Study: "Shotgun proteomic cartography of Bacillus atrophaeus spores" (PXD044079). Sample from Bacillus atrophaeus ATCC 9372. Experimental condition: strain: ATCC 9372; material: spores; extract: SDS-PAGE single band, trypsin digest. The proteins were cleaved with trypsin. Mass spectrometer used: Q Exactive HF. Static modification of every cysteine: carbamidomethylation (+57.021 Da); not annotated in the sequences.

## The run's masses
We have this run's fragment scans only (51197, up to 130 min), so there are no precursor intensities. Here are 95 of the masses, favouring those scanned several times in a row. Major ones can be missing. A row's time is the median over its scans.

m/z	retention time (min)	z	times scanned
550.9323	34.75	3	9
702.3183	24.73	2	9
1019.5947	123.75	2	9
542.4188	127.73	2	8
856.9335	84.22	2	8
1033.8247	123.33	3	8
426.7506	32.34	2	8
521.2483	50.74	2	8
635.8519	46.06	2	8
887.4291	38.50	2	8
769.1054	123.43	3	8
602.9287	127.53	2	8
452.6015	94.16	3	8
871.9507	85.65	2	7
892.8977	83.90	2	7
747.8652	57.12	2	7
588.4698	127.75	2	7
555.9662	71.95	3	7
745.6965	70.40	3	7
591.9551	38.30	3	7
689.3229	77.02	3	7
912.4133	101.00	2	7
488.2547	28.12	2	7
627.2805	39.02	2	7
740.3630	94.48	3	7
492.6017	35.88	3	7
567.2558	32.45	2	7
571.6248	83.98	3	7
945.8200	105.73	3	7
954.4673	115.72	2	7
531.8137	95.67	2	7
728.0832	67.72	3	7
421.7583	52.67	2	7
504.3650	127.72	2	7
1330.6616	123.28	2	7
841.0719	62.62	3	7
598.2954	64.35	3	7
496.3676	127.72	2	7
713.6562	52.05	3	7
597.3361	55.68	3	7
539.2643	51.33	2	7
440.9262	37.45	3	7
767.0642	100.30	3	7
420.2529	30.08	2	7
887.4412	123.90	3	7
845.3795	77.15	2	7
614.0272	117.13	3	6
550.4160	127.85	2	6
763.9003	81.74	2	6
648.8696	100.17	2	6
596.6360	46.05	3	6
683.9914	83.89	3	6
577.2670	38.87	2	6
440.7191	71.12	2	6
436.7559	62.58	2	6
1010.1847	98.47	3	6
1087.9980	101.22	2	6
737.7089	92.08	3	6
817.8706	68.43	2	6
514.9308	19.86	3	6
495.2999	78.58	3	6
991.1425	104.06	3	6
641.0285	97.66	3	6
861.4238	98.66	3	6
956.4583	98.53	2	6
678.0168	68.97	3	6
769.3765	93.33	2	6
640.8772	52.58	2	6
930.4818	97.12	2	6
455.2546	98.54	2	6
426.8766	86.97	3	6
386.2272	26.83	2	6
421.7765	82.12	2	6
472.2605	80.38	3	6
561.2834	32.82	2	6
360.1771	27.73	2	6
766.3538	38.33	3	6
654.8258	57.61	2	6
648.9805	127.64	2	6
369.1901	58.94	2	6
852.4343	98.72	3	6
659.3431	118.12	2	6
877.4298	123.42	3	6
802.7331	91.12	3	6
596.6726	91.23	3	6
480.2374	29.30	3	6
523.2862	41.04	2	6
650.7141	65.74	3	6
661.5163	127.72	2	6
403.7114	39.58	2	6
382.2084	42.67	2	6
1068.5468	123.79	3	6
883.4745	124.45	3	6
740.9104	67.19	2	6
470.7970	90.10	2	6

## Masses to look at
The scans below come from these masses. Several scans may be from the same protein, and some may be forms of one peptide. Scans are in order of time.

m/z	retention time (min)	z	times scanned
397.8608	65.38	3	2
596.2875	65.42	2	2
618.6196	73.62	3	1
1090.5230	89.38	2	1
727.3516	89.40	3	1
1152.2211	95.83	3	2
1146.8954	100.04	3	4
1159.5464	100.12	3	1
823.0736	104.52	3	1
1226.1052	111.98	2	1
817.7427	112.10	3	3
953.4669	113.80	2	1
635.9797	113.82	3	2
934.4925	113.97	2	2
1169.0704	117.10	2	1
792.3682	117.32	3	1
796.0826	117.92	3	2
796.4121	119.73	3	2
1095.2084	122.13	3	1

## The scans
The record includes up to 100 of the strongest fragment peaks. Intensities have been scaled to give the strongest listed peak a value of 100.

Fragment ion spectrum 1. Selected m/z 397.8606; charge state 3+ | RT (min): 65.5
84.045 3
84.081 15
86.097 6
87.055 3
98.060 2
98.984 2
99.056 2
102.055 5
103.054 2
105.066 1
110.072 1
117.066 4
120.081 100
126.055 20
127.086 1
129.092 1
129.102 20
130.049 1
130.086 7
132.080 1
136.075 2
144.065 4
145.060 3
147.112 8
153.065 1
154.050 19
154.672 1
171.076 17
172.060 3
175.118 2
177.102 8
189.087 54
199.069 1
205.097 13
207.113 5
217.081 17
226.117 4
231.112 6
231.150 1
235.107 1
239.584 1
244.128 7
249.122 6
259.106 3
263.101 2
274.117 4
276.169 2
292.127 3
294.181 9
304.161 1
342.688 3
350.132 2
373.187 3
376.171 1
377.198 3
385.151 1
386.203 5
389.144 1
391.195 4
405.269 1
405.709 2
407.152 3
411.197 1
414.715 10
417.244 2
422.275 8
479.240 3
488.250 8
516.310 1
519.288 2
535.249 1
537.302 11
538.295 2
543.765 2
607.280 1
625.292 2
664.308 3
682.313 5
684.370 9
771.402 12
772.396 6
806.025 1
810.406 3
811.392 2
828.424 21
Best hit: SEFGSFDKFK
Reliability: 99%
Next best: nothing close
Protein: Superoxide dismutase (BATR1942_10825, A0ABM5LYY9)
Peak annotations:
imm. E-H2O	84.045
imm. K-NH3	84.081
imm. E	102.055
internal-GS-CO	117.066
imm. F	120.081
y1-H2O+	129.102
y1-NH3+	130.086
internal-GS	145.060
y1+	147.112
internal-FG-CO	177.102
a2+	189.087
b2-H2O+	199.069
internal-FG	205.097
internal-SF-CO	207.113
b2+	217.081
internal-SF	235.107
internal-DK	244.128
internal-FD	263.101
internal-FGS-H2O	274.117
y2-H2O+	276.169
internal-FGS	292.127
y2+	294.181
y5++	342.688
internal-SFD	350.132
y6-H2O++	377.198
y6++	386.203
internal-FDK	391.195
y7-H2O++	405.709
internal-GSFD	407.152
y7++	414.715
y3+	422.275
y8-H2O++	479.240
y8++	488.250
y4-H2O+	519.288
y4+	537.302
y9-H2O++	543.765
y5+	684.370
y6+	771.402
y7-H2O+	810.406
y7-NH3+	811.392
y7+	828.424

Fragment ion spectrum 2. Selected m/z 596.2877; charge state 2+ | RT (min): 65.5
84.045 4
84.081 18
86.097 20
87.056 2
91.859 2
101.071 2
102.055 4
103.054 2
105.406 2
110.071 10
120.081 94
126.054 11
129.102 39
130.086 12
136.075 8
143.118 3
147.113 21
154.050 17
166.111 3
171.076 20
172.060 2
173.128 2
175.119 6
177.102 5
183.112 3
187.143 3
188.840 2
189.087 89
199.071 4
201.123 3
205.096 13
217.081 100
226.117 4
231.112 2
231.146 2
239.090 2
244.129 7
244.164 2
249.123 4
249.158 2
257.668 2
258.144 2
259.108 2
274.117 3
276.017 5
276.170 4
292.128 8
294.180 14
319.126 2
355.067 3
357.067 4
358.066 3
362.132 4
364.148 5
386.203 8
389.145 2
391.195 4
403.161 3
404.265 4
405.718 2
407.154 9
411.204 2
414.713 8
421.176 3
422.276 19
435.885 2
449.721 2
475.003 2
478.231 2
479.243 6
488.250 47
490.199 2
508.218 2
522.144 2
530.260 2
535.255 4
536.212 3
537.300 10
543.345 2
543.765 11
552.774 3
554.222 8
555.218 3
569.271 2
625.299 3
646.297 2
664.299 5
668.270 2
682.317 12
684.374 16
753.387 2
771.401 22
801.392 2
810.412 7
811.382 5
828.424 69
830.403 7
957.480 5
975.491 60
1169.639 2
The same neutral mass as scan 1, in a different charge state and at about the same time. The peaks in common include scan 1's y3+, y4+, y5+, y6+, y6++, y7+, y7++ and y8++.
Best hit: SEFGSFDKFK
Reliability: 99%
Next best: nothing close
Protein: Superoxide dismutase (BATR1942_10825, A0ABM5LYY9)
Peak annotations:
imm. E-H2O	84.045
imm. K-NH3	84.081
imm. E	102.055
imm. F	120.081
y1-H2O+	129.102
y1-NH3+	130.086
y1+	147.113
internal-FG-CO	177.102
a2+	189.087
b2-H2O+	199.071
internal-FG	205.096
b2+	217.081
internal-DK	244.129
internal-FGS-H2O	274.117
y2-H2O+	276.170
internal-FGS	292.128
y2+	294.180
b3+	364.148
y6++	386.203
internal-FDK	391.195
b4-H2O+	403.161
y3-H2O+	404.265
internal-GSFD	407.154
y7++	414.713
b4+	421.176
y3+	422.276
internal-SFDK	478.231
y8-H2O++	479.243
y8++	488.250
b5-H2O+	490.199
y4+	537.300
y9-H2O++	543.765
y9++	552.774
y5+	684.374
y6-H2O+	753.387
y6+	771.401
y7-H2O+	810.412
y7+	828.424
y8-H2O+	957.480
y8+	975.491

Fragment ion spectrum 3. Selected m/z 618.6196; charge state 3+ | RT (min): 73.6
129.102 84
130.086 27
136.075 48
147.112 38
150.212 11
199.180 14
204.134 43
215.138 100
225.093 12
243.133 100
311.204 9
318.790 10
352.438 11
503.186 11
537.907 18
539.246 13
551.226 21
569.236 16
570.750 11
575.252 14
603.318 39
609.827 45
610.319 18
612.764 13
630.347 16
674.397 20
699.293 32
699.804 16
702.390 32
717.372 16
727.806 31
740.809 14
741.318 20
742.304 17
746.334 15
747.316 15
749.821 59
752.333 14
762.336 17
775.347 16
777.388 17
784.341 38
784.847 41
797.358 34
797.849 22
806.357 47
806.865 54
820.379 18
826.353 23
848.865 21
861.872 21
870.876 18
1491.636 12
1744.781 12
Best hit: LEITSTPNQDSPLSEGK with a calcium ion in place of two protons (+37.947 Da); the site is not settled
Reliability: 90%
Next best: nothing close
Protein: Superoxide dismutase (BATR1942_10825, A0ABM5LYY9)
Peak annotations:
y1-H2O+	129.102
y1-NH3+	130.086
y1+	147.112
y2+	204.134
a2+	215.138
b2+	243.133
y15+++	537.907
y6+	630.347
y13++	699.293
y7+	717.372
y14-H2O++	740.809
y14-NH3++	741.318
y14++	749.821
y15-H2O++	797.358
y15-NH3++	797.849
y15++	806.357
y15++ isotope	806.865
y16-H2O++	861.872
y16++	870.876

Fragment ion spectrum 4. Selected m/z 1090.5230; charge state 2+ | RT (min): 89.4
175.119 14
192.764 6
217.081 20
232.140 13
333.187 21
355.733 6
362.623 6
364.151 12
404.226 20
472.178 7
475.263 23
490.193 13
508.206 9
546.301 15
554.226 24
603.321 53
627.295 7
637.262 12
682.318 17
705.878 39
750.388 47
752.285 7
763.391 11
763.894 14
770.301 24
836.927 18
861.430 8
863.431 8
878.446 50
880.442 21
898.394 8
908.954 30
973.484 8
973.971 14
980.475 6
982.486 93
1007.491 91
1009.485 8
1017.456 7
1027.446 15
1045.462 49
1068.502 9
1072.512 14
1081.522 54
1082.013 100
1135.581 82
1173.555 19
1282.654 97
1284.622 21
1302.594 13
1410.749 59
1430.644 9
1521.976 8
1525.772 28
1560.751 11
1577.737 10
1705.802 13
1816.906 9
Compared with scan 2, this peptide measures about 988.47 Da heavier. Recurring here: that scan's b2+ and b3+. Moved by the same mass, divided by the ion's charge: that scan's y1+ to 1135.581 (y11+ here), y2+ to 1282.654 (y12+ here), y3+ to 1410.749 (y13+ here), y4+ to 1525.772 (y14+ here), y6++ to 880.442 (y16++ here).
Best hit: SEFGSFDKFKEQFGAAATGR
Reliability: 99%
Next best: nothing close
Protein: Superoxide dismutase (BATR1942_10825, A0ABM5LYY9)
Peak annotations:
y1+	175.119
b2+	217.081
y2+	232.140
y3+	333.187
b3+	364.151
y4+	404.226
y5+	475.263
b5-H2O+	490.193
b5+	508.206
y6+	546.301
y7+	603.321
b6-H2O+	637.262
y13++	705.878
y8+	750.388
b7-H2O+	752.285
y14++	763.391
y14++ isotope	763.894
b7+	770.301
y15++	836.927
y9-NH3+	861.430
y9+	878.446
y16++	880.442
b8+	898.394
y17++	908.954
y18-H2O++	973.484
y18-NH3++	973.971
y18++	982.486
y10+	1007.491
b9-H2O+	1027.446
b9+	1045.462
p-H2O++	1081.522
p-NH3++	1082.013
y11+	1135.581
b10+	1173.555
y12+	1282.654
b11+	1302.594
y13+	1410.749
b12+	1430.644
y14+	1525.772
b13+	1577.737
b15+	1705.802
y17+	1816.906

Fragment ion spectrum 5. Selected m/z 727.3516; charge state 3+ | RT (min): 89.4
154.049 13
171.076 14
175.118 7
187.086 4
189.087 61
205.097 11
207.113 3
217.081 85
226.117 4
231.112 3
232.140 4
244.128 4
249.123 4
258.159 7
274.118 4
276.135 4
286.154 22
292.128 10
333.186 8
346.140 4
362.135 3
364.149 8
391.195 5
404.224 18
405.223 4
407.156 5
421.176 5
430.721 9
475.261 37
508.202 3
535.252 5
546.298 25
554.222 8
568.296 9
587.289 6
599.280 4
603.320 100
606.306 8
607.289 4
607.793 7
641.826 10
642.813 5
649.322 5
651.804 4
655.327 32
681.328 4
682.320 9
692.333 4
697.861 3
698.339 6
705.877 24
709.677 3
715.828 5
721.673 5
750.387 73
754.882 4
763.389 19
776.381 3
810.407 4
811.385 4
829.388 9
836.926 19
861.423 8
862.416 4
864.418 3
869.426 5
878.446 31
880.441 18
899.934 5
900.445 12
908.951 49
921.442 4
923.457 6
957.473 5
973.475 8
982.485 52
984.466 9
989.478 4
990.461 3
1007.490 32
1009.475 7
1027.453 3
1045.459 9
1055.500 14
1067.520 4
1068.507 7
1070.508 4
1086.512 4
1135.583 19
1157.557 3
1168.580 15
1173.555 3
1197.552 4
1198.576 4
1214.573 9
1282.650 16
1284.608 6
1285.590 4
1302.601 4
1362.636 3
The same neutral mass as scan 4, in a different charge state and at about the same time. Recurring here: that scan's y11+, y12+, y13++, y14++, y15++, y16++, y17++ and y18++.
Best hit: SEFGSFDKFKEQFGAAATGR
Reliability: 99%
Next best: nothing close
Protein: Superoxide dismutase (BATR1942_10825, A0ABM5LYY9)
Peak annotations:
y1+	175.118
a2+	189.087
internal-FG	205.097
b2+	217.081
y2+	232.140
internal-DK	244.128
internal-FGS-H2O	274.118
internal-QF	276.135
internal-FGS	292.128
y3+	333.186
b3-H2O+	346.140
b3+	364.149
internal-FDK	391.195
y4+	404.224
internal-GSFD	407.156
y9-H2O++	430.721
y5+	475.261
b5+	508.202
y6+	546.298
y11++	568.296
y7+	603.320
y17+++	606.306
y12++	641.826
b11++	651.804
y18+++	655.327
y19+++	698.339
y13++	705.877
b12++	715.828
p-NH3+++	721.673
y8+	750.387
y14-NH3++	754.882
y14++	763.389
y15++	836.926
y9-NH3+	861.423
y9+	878.446
y16++	880.441
y17-NH3++	900.445
y17++	908.951
y18-H2O++	973.475
y18++	982.485
y10-H2O+	989.478
y10-NH3+	990.461
y10+	1007.490
b9-H2O+	1027.453
b9+	1045.459
y11+	1135.583
b10+	1173.555
y12+	1282.650
b11+	1302.601

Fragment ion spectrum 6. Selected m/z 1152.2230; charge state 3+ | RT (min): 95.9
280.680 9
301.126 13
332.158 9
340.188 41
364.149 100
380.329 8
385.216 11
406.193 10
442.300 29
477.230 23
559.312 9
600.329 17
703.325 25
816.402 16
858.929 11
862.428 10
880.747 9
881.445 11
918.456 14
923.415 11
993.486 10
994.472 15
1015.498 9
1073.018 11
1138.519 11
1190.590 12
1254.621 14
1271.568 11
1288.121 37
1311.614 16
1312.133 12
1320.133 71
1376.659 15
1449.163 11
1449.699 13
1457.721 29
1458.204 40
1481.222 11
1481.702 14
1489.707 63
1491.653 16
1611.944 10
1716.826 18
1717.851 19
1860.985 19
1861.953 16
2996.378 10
Best hit: AYELPELPYAYDALEPHIDKETM(ox)NIHHTK
Reliability: 90%
Next best: nothing close
Protein: Superoxide dismutase (BATR1942_10825, A0ABM5LYY9)
Peak annotations:
internal-PYA	332.158
b3+	364.149
y3+	385.216
internal-YEL	406.193
b4+	477.230
b6+	703.325
b7+	816.402
y14++	858.929
y17++	1015.498
y18++	1073.018
y10+	1254.621
y22-CH4SO++	1288.121
y22-NH3++	1311.614
y22++	1320.133
y23++	1376.659
y25-CH4SO++	1457.721
b25-H2O++	1458.204
y25-NH3++	1481.222
y25++	1489.707
y14+	1716.826

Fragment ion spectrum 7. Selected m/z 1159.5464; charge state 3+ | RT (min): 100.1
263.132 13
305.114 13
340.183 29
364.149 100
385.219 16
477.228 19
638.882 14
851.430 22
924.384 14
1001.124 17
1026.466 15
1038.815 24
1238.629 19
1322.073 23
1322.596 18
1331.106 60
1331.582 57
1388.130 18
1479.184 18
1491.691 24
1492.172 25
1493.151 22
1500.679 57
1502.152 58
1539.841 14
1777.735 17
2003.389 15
Best hit: AYELPELPYAYDALEPHIDKETMNIHHTK and a calcium ion in place of two protons (+37.947 Da), position not fixed by the fragments
Reliability: 40%
Next best: nothing close
Protein: Superoxide dismutase (BATR1942_10825, A0ABM5LYY9), if the peptide is right
Peak annotations:
internal-ELP	340.183
b3+	364.149
y3+	385.219
b4+	477.228
y10+	1238.629
y22-NH3++	1322.596
y22++	1331.106
y25-H2O++	1491.691
y25-NH3++	1492.172
y25++	1500.679

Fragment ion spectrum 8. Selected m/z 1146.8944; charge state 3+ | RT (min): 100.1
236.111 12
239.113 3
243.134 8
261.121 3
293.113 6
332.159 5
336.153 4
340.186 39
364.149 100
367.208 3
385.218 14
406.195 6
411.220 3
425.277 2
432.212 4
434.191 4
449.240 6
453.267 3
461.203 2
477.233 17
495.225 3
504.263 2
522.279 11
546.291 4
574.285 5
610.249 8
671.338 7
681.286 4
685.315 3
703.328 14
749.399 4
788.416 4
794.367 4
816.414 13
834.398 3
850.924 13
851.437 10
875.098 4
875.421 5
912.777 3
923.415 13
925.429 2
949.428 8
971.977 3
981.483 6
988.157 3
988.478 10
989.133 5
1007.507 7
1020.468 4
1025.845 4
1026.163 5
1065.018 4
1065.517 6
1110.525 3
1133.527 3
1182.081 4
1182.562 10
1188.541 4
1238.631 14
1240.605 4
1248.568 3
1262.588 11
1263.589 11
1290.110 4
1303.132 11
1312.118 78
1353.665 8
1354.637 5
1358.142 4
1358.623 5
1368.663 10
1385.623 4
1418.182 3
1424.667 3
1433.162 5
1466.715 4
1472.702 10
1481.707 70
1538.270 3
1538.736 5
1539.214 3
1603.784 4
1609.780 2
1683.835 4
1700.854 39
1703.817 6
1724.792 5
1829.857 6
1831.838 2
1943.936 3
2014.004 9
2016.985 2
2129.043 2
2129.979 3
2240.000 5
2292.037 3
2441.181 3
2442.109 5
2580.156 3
Compared with scan 6, this peptide measures about 15.99 Da lighter. The peaks in common include that scan's b3+, b4+, b6+, b7+ and y3+. Moved by the same mass, divided by the ion's charge: scan 6's y10+ to 1238.631, y14+ to 1700.854, y14++ to 850.924, y17++ to 1007.507, y18++ to 1065.018.
Best hit: AYELPELPYAYDALEPHIDKETMNIHHTK
Reliability: 99%
Next best: nothing close
Protein: Superoxide dismutase (BATR1942_10825, A0ABM5LYY9)
Peak annotations:
internal-HT	239.113
internal-EL	243.134
internal-PY	261.121
internal-YE	293.113
internal-PYA	332.159
a3+	336.153
internal-ELP	340.186
b3+	364.149
y3-H2O+	367.208
y3+	385.218
internal-YEL	406.195
internal-ALEP	411.220
y7-NH3++	432.212
a4+	449.240
internal-LPEL	453.267
b4+	477.233
internal-PYAY	495.225
y4-H2O+	504.263
y4+	522.279
a5+	546.291
b5+	574.285
internal-PYAYD	610.249
internal-PELPYA	671.338
internal-PYAYDA	681.286
b6-H2O+	685.315
b6+	703.328
y6+	749.399
a7+	788.416
b7+	816.414
y14++	850.924
y16++	971.977
y8+	981.483
y17++	1007.507
y26+++	1025.845
y18++	1065.018
y18++ isotope	1065.517
y9+	1110.525
y20++	1182.081
y10+	1238.631
y21++	1263.589
y22-H2O++	1303.132
y22++	1312.118
y11+	1353.665
y23++	1368.663
y24-NH3++	1424.667
y12+	1466.715
y25-H2O++	1472.702
y25++	1481.707
y26++	1538.270
y13+	1603.784
b14+	1609.780
y14-NH3+	1683.835
y14+	1700.854
y17+	2014.004
y18+	2129.043
b21-NH3+	2441.181

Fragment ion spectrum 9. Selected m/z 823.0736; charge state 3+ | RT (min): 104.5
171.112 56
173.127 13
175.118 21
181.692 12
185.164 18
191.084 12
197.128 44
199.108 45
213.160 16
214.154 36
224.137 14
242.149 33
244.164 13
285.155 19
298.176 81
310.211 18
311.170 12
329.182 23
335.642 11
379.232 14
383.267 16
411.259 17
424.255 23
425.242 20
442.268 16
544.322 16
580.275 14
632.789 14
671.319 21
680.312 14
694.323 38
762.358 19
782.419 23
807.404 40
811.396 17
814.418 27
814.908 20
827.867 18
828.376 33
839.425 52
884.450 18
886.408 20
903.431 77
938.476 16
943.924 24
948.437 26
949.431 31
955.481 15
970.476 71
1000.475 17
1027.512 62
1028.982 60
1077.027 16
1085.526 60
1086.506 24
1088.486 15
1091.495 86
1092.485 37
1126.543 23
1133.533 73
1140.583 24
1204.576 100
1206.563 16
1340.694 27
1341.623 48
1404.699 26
Best hit: TPVLGLDVW(ox)EHAYYLNYQNR
Reliability: 70%
Next best: nothing close
Protein: Superoxide dismutase (BATR1942_10825, A0ABM5LYY9), if the peptide is right
Peak annotations:
a2+	171.112
y1+	175.118
internal-VL-CO	185.164
internal-PV	197.128
b2+	199.108
internal-VL	213.160
b3+	298.176
internal-PVL	310.211
a4+	383.267
b4+	411.259
y4+	580.275
y10++	671.319
y5+	694.323
y6+	807.404
y12-H2O++	827.867
y12-NH3++	828.376
y13++	886.408
y14++	943.924
y7+	970.476
y15++	1000.475
y16++	1028.982
y17-NH3++	1077.027
y17++	1085.526
y18-NH3++	1126.543
y8+	1133.533
y9+	1204.576
y10+	1341.623

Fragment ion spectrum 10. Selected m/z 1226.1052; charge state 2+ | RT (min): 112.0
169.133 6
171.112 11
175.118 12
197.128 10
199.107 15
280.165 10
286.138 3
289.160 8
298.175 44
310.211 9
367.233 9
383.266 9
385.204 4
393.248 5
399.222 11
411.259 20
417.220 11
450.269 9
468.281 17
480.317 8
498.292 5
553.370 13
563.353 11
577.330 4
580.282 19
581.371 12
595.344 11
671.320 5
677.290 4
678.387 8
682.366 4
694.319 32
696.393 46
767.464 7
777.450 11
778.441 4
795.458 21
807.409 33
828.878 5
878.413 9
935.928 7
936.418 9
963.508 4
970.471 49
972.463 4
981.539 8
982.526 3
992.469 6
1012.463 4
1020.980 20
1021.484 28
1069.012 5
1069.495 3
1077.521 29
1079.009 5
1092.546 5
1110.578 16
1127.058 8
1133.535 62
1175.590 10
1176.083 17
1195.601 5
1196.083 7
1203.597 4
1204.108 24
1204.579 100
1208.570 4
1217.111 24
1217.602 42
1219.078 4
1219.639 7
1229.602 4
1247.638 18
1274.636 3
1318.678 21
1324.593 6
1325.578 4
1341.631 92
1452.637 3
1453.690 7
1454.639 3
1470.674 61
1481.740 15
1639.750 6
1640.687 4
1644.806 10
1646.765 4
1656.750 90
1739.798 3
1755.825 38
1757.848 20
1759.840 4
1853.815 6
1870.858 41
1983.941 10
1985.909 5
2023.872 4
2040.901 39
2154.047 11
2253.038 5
Best hit: TPVLGLDVWEHAYYLNYQNR
Reliability: 99%
Next best: nothing close
Protein: Superoxide dismutase (BATR1942_10825, A0ABM5LYY9)
Peak annotations:
internal-PV-CO	169.133
a2+	171.112
y1+	175.118
internal-PV	197.128
b2+	199.107
b3-H2O+	280.165
internal-GLD	286.138
y2+	289.160
b3+	298.175
internal-PVL	310.211
internal-PVLG	367.233
a4+	383.266
internal-GLDV	385.204
b4-H2O+	393.248
internal-LGLD	399.222
b4+	411.259
y3+	417.220
b5-H2O+	450.269
b5+	468.281
internal-PVLGL	480.317
a6+	553.370
b6-H2O+	563.353
y4+	580.282
b6+	581.371
internal-PVLGLD	595.344
y10++	671.320
b7-H2O+	678.387
y5+	694.319
b7+	696.393
a8+	767.464
b8-H2O+	777.450
b8+	795.458
y6+	807.409
y12++	828.878
y13++	878.413
y14++	935.928
y7+	970.471
b9+	981.539
y15++	992.469
y16-NH3++	1012.463
y16++	1020.980
y16++ isotope	1021.484
y17-NH3++	1069.012
y17++	1077.521
b10+	1110.578
y18++	1127.058
y8+	1133.535
y19++	1175.590
y19++ isotope	1176.083
y9+	1204.579
p-H2O++	1217.111
p-NH3++	1217.602
a11+	1219.639
b11+	1247.638
b12+	1318.678
y10-NH3+	1324.593
y10+	1341.631
y11+	1470.674
b13+	1481.740
b14+	1644.806
y12+	1656.750
y13+	1755.825
y14-NH3+	1853.815
y14+	1870.858
y15+	1983.941
y17+	2154.047

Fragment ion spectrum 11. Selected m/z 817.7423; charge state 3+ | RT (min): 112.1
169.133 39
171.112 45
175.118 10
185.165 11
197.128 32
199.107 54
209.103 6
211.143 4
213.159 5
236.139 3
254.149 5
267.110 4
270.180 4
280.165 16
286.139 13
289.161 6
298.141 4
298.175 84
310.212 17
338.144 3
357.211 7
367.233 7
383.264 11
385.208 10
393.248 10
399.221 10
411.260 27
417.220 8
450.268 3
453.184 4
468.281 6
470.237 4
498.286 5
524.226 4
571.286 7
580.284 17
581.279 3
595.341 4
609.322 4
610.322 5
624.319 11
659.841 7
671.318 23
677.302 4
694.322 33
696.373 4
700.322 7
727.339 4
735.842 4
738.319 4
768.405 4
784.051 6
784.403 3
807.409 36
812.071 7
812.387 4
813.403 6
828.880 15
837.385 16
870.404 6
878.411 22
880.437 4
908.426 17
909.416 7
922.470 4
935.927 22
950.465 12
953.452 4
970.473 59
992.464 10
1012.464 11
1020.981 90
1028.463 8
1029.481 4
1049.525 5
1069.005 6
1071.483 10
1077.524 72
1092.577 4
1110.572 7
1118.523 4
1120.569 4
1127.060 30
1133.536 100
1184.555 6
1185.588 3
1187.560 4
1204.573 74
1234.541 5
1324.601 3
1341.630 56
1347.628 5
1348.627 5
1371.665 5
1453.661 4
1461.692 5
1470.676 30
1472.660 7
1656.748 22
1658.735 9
Same neutral mass as scan 10, at another charge and at about the same time. The peaks in common include scan 10's y12+, y12++, y13++, y14++, y15++, y16++, y17++ and y18++.
Best hit: TPVLGLDVWEHAYYLNYQNR
Reliability: 99%
Next best: nothing close
Protein: Superoxide dismutase (BATR1942_10825, A0ABM5LYY9)
Peak annotations:
internal-PV-CO	169.133
a2+	171.112
y1+	175.118
internal-VL-CO	185.165
internal-PV	197.128
b2+	199.107
internal-HA	209.103
internal-VL	213.159
internal-EH	267.110
a3+	270.180
b3-H2O+	280.165
internal-GLD	286.139
y2+	289.161
b3+	298.175
internal-PVL	310.212
internal-EHA	338.144
internal-PVLG	367.233
a4+	383.264
internal-GLDV	385.208
b4-H2O+	393.248
internal-LGLD	399.221
b4+	411.260
y3+	417.220
b5-H2O+	450.268
internal-WEH	453.184
b5+	468.281
internal-WEHA	524.226
y4+	580.284
internal-PVLGLD	595.341
b11++	624.319
b12++	659.841
y10++	671.318
y5-NH3+	677.302
y5+	694.322
y11++	735.842
y6+	807.409
p-NH3+++	812.071
y12++	828.880
y13++	878.411
y14++	935.927
y7-NH3+	953.452
y7+	970.473
y15++	992.464
y16-NH3++	1012.464
y16++	1020.981
y17-NH3++	1069.005
y17++	1077.524
b10-H2O+	1092.577
b10+	1110.572
y18++	1127.060
y8+	1133.536
y9+	1204.573
y10-NH3+	1324.601
y10+	1341.630
y11+	1470.676
y12+	1656.748

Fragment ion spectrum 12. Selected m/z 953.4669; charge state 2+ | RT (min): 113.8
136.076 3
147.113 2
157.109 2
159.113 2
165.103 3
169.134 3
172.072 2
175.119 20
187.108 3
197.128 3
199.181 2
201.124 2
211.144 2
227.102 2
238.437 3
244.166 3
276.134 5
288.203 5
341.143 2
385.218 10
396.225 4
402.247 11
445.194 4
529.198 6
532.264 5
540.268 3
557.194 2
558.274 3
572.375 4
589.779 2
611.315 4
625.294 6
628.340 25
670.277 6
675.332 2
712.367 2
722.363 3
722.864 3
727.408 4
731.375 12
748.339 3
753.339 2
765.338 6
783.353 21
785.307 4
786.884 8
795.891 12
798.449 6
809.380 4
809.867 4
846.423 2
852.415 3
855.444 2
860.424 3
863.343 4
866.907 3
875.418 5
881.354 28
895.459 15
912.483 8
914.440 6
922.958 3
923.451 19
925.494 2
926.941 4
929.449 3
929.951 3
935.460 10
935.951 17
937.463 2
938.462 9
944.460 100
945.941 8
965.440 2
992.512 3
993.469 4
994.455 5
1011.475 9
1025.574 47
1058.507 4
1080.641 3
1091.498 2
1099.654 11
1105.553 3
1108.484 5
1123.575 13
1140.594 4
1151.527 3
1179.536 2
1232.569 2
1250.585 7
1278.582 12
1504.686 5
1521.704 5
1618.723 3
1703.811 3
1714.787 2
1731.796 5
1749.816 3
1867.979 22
Best hit: SVEELVADLNAVPENIR plus a calcium ion in place of two protons (+37.947 Da), site not determined
Reliability: 90%
Next best: nothing close
Protein: Superoxide dismutase (BATR1942_10825, A0ABM5LYY9)
Peak annotations:
y1-H2O+	157.109
a2+	159.113
internal-VP-CO	169.134
y1+	175.119
b2+	187.108
internal-VP	197.128
internal-PE	227.102
y2+	288.203
internal-PEN	341.143
y3-NH3+	385.218
y3+	402.247
b4+	445.194
b5-H2O+	540.268
b5+	558.274
y10++	589.779
y5-NH3+	611.315
y11++	625.294
y5+	628.340
y13-H2O++	722.363
y13-NH3++	722.864
y6+	727.408
y13++	731.375
y14-H2O++	786.884
y14++	795.891
y7+	798.449
y15++	860.424
b8-H2O+	863.343
b8+	881.354
y8-NH3+	895.459
y8+	912.483
p-H2O++	944.460
b9+	994.455
y9+	1025.574
b10+	1108.484
a11+	1151.527
b11+	1179.536
y11-NH3+	1232.569
a12+	1250.585
b12+	1278.582
b14+	1504.686
b15+	1618.723
a16+	1703.811
b16-NH3+	1714.787
b16+	1731.796

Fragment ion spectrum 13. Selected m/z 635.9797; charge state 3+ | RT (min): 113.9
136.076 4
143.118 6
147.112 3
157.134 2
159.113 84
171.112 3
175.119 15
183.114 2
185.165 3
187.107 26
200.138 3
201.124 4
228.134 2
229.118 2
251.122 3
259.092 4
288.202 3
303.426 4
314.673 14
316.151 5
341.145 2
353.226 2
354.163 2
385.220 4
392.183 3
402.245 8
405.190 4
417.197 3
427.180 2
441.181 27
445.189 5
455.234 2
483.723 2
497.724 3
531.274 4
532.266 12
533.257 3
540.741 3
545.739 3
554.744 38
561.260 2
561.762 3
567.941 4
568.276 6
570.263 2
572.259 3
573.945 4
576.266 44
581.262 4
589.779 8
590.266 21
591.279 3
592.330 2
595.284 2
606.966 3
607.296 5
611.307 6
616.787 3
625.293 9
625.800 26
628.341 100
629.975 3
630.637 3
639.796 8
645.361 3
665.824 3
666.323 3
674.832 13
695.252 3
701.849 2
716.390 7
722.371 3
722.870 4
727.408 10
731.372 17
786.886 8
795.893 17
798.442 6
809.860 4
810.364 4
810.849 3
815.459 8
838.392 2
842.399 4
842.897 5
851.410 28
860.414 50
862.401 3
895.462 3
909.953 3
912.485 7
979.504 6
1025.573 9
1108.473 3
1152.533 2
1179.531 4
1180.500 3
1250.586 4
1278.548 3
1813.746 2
The same neutral mass as scan 12, at another charge and at about the same time. Shared peaks include that scan's y7+, y8+, y9+, y10++, y11++, y13++, y14++ and y15++.
Best hit: SVEELVADLNAVPENIR + a calcium ion in place of two protons (+37.947 Da) (site open)
Reliability: 90%
Next best: nothing close
Protein: Superoxide dismutase (BATR1942_10825, A0ABM5LYY9)
Peak annotations:
internal-VA-CO	143.118
a2+	159.113
internal-VA	171.112
y1+	175.119
b2+	187.107
internal-LN-CO	200.138
internal-VE-CO	201.124
internal-LN	228.134
internal-VE	229.118
internal-EE	259.092
y2+	288.202
y5++	314.673
b3+	316.151
internal-PEN	341.145
y3-NH3+	385.220
y3+	402.245
a4+	417.197
b4-H2O+	427.180
b4+	445.189
y15+++	573.945
y10-NH3++	581.262
y10++	589.779
y16+++	606.966
y16+++ isotope	607.296
y5-NH3+	611.307
y11-NH3++	616.787
y11++	625.293
y5+	628.341
p-H2O+++	629.975
y12-H2O++	665.824
y12-NH3++	666.323
y12++	674.832
y13-H2O++	722.371
y13-H2O++ isotope	722.870
y6+	727.408
y13++	731.372
y14-H2O++	786.886
y14++	795.893
y7+	798.442
y15-H2O++	851.410
y15++	860.414
y8-NH3+	895.462
y16++	909.953
y8+	912.485
y9+	1025.573
b10+	1108.473
b11+	1179.531

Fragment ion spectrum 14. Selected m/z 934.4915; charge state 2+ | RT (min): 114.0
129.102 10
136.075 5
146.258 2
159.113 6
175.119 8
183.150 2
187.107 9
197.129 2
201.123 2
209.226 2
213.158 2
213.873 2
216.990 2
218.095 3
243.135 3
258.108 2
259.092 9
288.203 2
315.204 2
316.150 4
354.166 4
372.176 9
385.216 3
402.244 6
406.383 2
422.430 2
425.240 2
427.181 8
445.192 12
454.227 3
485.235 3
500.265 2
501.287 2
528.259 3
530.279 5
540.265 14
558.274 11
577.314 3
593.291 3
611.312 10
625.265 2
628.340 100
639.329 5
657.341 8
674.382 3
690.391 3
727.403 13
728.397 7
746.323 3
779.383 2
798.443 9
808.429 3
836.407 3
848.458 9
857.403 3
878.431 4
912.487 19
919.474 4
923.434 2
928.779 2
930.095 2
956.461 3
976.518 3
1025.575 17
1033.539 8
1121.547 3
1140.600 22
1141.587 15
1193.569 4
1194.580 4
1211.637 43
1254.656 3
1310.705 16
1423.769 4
Relative to scan 13, this peptide measures about 37.95 Da lighter. Shared peaks include scan 13's y1+, y2+, y3+, y5+, y6+, y7+, y8+ and y9+.
Best hit: SVEELVADLNAVPENIR
Reliability: 99%
Next best: nothing close
Protein: Superoxide dismutase (BATR1942_10825, A0ABM5LYY9)
Peak annotations:
a2+	159.113
y1+	175.119
b2+	187.107
internal-VP	197.129
internal-LV	213.158
internal-EL	243.135
internal-EE	259.092
y2+	288.203
b3+	316.150
internal-EEL-H2O	354.166
internal-EEL	372.176
y3-NH3+	385.216
y3+	402.244
b4-H2O+	427.181
b4+	445.192
internal-PENI	454.227
a5+	530.279
b5-H2O+	540.265
b5+	558.274
y5-NH3+	611.312
y5+	628.340
b6-H2O+	639.329
b6+	657.341
y6+	727.403
y7+	798.443
y8+	912.487
y9+	1025.575
y10+	1140.600
y11+	1211.637
y12+	1310.705

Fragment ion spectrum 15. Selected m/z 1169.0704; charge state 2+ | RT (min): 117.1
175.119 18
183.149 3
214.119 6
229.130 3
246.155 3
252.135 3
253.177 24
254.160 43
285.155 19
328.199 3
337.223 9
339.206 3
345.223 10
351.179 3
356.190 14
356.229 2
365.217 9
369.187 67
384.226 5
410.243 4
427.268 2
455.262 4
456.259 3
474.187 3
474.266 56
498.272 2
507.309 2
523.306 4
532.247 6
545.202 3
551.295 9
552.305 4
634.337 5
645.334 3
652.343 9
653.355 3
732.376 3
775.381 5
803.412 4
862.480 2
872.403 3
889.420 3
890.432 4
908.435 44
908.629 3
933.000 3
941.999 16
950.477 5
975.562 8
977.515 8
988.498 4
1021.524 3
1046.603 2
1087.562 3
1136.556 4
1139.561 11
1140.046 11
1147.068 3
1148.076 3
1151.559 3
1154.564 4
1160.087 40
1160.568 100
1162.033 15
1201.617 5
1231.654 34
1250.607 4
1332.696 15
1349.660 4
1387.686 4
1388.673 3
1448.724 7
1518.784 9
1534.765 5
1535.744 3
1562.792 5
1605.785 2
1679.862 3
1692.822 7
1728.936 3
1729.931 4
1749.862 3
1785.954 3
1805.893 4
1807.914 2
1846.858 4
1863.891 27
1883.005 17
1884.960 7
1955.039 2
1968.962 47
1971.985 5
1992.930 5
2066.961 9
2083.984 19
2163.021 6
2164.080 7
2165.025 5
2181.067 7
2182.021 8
Best hit: RPDYISAFWNVVNWDEVAR
Reliability: 99%
Next best: nothing close
Protein: Superoxide dismutase (BATR1942_10825, A0ABM5LYY9)
Peak annotations:
y1+	175.119
internal-NV	214.119
y2-NH3+	229.130
y2+	246.155
b2+	254.160
y3-NH3+	328.199
y3+	345.223
b3-H2O+	351.179
b3+	369.187
y4-H2O+	456.259
y4+	474.266
b4+	532.247
internal-NWDE	545.202
b5+	645.334
b6+	732.376
y6+	775.381
b7+	803.412
y7-NH3+	872.403
y7+	889.420
b8+	950.477
y8+	988.498
y9+	1087.562
b9+	1136.556
p-H2O++	1160.087
p-NH3++	1160.568
y10+	1201.617
b10+	1250.607
b11+	1349.660
y11+	1387.686
b12+	1448.724
y12+	1534.765
b13+	1562.792
y13+	1605.785
y14+	1692.822
y15+	1805.893
b15-NH3+	1846.858
b15+	1863.891
y16+	1968.962
b16+	1992.930
y17-NH3+	2066.961
y17+	2083.984
b18+	2163.021
y18+	2181.067

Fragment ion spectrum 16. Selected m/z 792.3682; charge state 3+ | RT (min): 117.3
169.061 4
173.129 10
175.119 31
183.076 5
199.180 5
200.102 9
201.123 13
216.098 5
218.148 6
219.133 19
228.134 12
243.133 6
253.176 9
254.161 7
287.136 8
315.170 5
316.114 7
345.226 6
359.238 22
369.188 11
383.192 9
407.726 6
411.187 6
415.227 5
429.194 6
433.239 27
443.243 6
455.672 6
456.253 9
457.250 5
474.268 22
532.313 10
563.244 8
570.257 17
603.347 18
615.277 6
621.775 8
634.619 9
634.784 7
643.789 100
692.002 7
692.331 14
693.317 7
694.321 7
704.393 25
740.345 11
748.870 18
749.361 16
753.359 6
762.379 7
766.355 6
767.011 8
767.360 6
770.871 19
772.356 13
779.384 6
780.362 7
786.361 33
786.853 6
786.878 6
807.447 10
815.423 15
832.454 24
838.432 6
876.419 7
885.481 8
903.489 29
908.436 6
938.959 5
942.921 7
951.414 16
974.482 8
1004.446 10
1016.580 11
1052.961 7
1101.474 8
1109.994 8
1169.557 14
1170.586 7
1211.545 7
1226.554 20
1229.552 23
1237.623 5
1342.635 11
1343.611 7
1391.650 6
Best hit: RPDYISAFWNVVNWDEVAR and a calcium ion in place of two protons (+37.947 Da), position not fixed by the fragments
Reliability: 40%
Next best: nothing close
Protein: Superoxide dismutase (BATR1942_10825, A0ABM5LYY9), if the peptide is right
Peak annotations:
y1+	175.119
b2+	254.161
y3+	345.226
b3+	369.188
y7-NH3++	455.672
y4-H2O+	456.253
y4+	474.268
y9++	563.244
p-H2O+++	786.361
y12++	786.853
b15-NH3++	942.921
b15++	951.414
y17-NH3++	1052.961
y18-NH3++	1101.474
y18++	1109.994

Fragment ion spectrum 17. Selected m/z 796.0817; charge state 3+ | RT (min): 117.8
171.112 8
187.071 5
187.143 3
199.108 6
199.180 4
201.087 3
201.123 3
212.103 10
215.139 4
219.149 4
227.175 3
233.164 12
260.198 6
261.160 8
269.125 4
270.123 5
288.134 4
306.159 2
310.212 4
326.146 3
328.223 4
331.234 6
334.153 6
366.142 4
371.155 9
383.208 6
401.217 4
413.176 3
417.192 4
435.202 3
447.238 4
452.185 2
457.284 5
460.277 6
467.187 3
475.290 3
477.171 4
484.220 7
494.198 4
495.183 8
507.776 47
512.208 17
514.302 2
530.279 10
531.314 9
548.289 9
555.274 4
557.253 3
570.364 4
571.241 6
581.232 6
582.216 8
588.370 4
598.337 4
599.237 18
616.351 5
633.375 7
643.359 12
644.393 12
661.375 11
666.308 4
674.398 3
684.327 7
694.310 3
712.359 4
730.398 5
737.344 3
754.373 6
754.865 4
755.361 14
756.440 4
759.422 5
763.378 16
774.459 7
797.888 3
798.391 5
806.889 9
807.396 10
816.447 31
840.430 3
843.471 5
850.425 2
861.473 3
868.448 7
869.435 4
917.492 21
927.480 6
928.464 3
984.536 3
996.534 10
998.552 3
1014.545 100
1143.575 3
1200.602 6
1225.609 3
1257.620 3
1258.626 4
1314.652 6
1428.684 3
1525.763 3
Best hit: LFWTLLSPNGGGEPTGDLAEAIK
Reliability: 99%
Next best: nothing close
Protein: Superoxide dismutase (BATR1942_10825, A0ABM5LYY9)
Peak annotations:
internal-PT-CO	171.112
internal-GE	187.071
internal-TL-CO	187.143
internal-PT	199.108
internal-LL-CO	199.180
internal-AE	201.087
internal-LS	201.123
internal-PN	212.103
internal-TL	215.139
internal-LL	227.175
a2+	233.164
y2+	260.198
b2+	261.160
internal-PNG	269.125
internal-WT-H2O	270.123
internal-WT	288.134
internal-FW-CO	306.159
internal-TLL-H2O	310.212
internal-PNGG	326.146
internal-TLL	328.223
y3+	331.234
internal-FW	334.153
internal-PTGD	371.155
internal-WTL-H2O	383.208
internal-WTL	401.217
internal-FWT-H2O	417.192
internal-FWT	435.202
b3+	447.238
y4+	460.277
y10++	507.776
internal-PNGGGE	512.208
internal-WTLL	514.302
b4-H2O+	530.279
y5+	531.314
b4+	548.289
internal-PTGDLA	555.274
a5+	633.375
b5-H2O+	643.359
y6+	644.393
b5+	661.375
y16-H2O++	754.373
y16-NH3++	754.865
b6-H2O+	756.440
y7+	759.422
y16++	763.378
b6+	774.459
y17-H2O++	797.888
y17-NH3++	798.391
y17++	806.889
y17++ isotope	807.396
y8+	816.447
b7-H2O+	843.471
b7+	861.473
y9+	917.492
y10-H2O+	996.534
y10+	1014.545
y11+	1143.575
y12+	1200.602
y13+	1257.620
y13+ isotope	1258.626
y14+	1314.652
y15+	1428.684
y16+	1525.763

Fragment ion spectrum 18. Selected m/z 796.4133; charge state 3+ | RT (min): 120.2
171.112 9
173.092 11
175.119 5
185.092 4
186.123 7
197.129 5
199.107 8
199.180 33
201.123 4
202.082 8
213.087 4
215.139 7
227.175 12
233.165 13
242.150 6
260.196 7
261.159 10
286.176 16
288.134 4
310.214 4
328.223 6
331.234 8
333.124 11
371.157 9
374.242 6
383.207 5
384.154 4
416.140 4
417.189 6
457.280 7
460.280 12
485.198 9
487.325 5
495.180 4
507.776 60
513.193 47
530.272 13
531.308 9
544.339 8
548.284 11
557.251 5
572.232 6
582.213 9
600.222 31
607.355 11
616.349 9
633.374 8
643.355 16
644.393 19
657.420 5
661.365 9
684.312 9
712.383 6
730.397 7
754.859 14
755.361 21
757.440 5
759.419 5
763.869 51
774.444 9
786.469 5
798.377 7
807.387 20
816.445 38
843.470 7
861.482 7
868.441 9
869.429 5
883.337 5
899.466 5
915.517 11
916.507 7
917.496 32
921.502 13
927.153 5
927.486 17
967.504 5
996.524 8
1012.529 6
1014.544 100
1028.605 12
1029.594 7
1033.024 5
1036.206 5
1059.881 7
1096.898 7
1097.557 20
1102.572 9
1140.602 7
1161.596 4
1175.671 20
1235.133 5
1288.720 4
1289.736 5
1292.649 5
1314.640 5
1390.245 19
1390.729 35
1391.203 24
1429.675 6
Against scan 17, the neutral mass is about 0.99 Da heavier. Shared peaks include scan 17's y5+, y6+, y7+, y8+, y9+, y10+, y10++ and y14+. Shifted by that mass, divided by the ion's charge: that scan's y15+ to 1429.675, y16++ to 763.869, y17++ to 807.387.
Best hit: LFWTLLSPN(deam)GGGEPTGDLAEAIK
Reliability: 95%
Next best: nothing close
Protein: Superoxide dismutase (BATR1942_10825, A0ABM5LYY9)
Peak annotations:
internal-PT-CO	171.112
internal-SP	185.092
internal-TL-H2O	197.129
internal-PT	199.107
internal-LL-CO	199.180
internal-LS	201.123
internal-PN(deam)	213.087
internal-TL	215.139
internal-LL	227.175
a2+	233.165
y2+	260.196
b2+	261.159
internal-WT	288.134
internal-TLL-H2O	310.214
internal-TLL	328.223
y3+	331.234
internal-PTGD	371.157
y4+	460.280
y10++	507.776
internal-PN(deam)GGGE	513.193
b4-H2O+	530.272
y5+	531.308
b4+	548.284
a5+	633.374
b5-H2O+	643.355
y6+	644.393
b5+	661.365
y16-H2O++	754.859
y16-NH3++	755.361
y7+	759.419
y16++	763.869
b6+	774.444
y17-H2O++	798.377
y17++	807.387
y8+	816.445
b7-H2O+	843.470
b7+	861.482
y9-H2O+	899.466
y9+	917.496
y10-H2O+	996.524
y10+	1014.544
y14+	1314.640
y15+	1429.675

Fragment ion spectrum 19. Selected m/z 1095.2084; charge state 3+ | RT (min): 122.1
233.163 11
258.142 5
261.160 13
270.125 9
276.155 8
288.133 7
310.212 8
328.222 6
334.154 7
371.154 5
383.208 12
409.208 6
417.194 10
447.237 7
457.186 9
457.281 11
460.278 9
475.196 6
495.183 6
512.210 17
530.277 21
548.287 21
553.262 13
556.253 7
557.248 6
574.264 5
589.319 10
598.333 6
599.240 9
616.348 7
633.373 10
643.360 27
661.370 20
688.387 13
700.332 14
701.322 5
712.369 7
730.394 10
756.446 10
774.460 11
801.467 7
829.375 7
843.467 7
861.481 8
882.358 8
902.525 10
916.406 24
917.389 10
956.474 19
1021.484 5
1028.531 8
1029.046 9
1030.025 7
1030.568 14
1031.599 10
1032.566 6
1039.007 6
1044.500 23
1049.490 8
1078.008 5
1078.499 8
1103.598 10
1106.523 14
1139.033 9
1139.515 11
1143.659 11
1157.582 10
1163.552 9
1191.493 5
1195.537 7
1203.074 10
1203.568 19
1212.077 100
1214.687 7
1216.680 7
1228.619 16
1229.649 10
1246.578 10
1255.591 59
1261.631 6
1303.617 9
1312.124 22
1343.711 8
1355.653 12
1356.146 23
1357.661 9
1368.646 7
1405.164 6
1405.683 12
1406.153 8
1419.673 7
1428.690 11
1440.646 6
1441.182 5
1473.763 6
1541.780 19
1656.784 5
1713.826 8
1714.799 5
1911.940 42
Relative to scan 17, the neutral mass is about 897.38 Da heavier. Recurring here: that scan's b2+, b3+, b4+, b5+, b6+ and b7+. Moved by the same mass: that scan's y2+ to 1157.582 (y10+ here), y3+ to 1228.619 (y11+ here), y4+ to 1357.661 (y12+ here), y5+ to 1428.690 (y13+ here), y6+ to 1541.780 (y14+ here).
Best hit: LFWTLLSPNGGGEPTGDLAEAIKSEFGSFDK
Reliability: 99%
Next best: nothing close
Protein: Superoxide dismutase (BATR1942_10825, A0ABM5LYY9)
Peak annotations:
a2+	233.163
b2+	261.160
internal-WT-H2O	270.125
internal-WT	288.133
internal-TLL-H2O	310.212
internal-TLL	328.222
internal-FW	334.154
internal-PTGD	371.154
y3+	409.208
b3+	447.237
internal-PNGGGE	512.210
b4-H2O+	530.277
b4+	548.287
y5+	553.262
a5+	633.373
b5-H2O+	643.360
b5+	661.370
y6+	700.332
b6-H2O+	756.446
b6+	774.460
y7+	829.375
b7-H2O+	843.467
b7+	861.481
y8+	916.406
y18++	956.474
y9+	1044.500
y20++	1049.490
y21++	1078.008
y22++	1106.523
y10+	1157.582
y23++	1163.552
y24-H2O++	1203.074
y24-NH3++	1203.568
y24++	1212.077
y11+	1228.619
y25-H2O++	1246.578
y25++	1255.591
y26-NH3++	1303.617
y26++	1312.124
b13-NH3+	1355.653
y12+	1357.661
y27++	1368.646
y13+	1428.690
y14+	1541.780
y15+	1656.784
y16+	1713.826
y18+	1911.940

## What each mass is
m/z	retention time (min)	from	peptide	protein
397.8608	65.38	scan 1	SEFGSFDKFK	Superoxide dismutase (A0ABM5LYY9)
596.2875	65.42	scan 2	SEFGSFDKFK	Superoxide dismutase (A0ABM5LYY9)
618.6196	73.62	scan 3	LEITSTPNQDSPLSEGK with a calcium ion in place of two protons (+37.947 Da) (unlocalised)	Superoxide dismutase (A0ABM5LYY9)
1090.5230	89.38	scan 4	SEFGSFDKFKEQFGAAATGR	Superoxide dismutase (A0ABM5LYY9)
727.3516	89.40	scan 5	SEFGSFDKFKEQFGAAATGR	Superoxide dismutase (A0ABM5LYY9)
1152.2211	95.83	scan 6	AYELPELPYAYDALEPHIDKETM(ox)NIHHTK	Superoxide dismutase (A0ABM5LYY9)
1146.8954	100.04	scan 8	AYELPELPYAYDALEPHIDKETMNIHHTK	Superoxide dismutase (A0ABM5LYY9)
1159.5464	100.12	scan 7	AYELPELPYAYDALEPHIDKETMNIHHTK plus a calcium ion in place of two protons (+37.947 Da), site not determined (only a guess)	Superoxide dismutase (A0ABM5LYY9), if the peptide is right
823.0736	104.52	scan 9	TPVLGLDVW(ox)EHAYYLNYQNR (uncertain)	Superoxide dismutase (A0ABM5LYY9), if the peptide is right
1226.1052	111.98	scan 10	TPVLGLDVWEHAYYLNYQNR	Superoxide dismutase (A0ABM5LYY9)
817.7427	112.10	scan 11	TPVLGLDVWEHAYYLNYQNR	Superoxide dismutase (A0ABM5LYY9)
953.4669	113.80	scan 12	SVEELVADLNAVPENIR with a calcium ion in place of two protons (+37.947 Da); the site is not settled	Superoxide dismutase (A0ABM5LYY9)
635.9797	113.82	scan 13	SVEELVADLNAVPENIR and a calcium ion in place of two protons (+37.947 Da), position not fixed by the fragments	Superoxide dismutase (A0ABM5LYY9)
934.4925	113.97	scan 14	SVEELVADLNAVPENIR	Superoxide dismutase (A0ABM5LYY9)
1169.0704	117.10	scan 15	RPDYISAFWNVVNWDEVAR	Superoxide dismutase (A0ABM5LYY9)
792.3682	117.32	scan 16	RPDYISAFWNVVNWDEVAR, carrying a calcium ion in place of two protons (+37.947 Da) at an undetermined site (only a guess)	Superoxide dismutase (A0ABM5LYY9), if the peptide is right
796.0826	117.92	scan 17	LFWTLLSPNGGGEPTGDLAEAIK	Superoxide dismutase (A0ABM5LYY9)
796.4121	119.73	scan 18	LFWTLLSPN(deam)GGGEPTGDLAEAIK	Superoxide dismutase (A0ABM5LYY9)
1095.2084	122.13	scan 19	LFWTLLSPNGGGEPTGDLAEAIKSEFGSFDK	Superoxide dismutase (A0ABM5LYY9)

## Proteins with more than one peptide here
- Scans 1, 2, 3, 4, 5, 6, 8, 10, 11, 12, 13, 14, 15, 17, 18 and 19: 9 peptides of Superoxide dismutase (BATR1942_10825, A0ABM5LYY9). These scans cover residues 2-30, 53-69, 84-126 and 141-196 of its 202 residues. Scans 7, 9 and 16 may belong here too.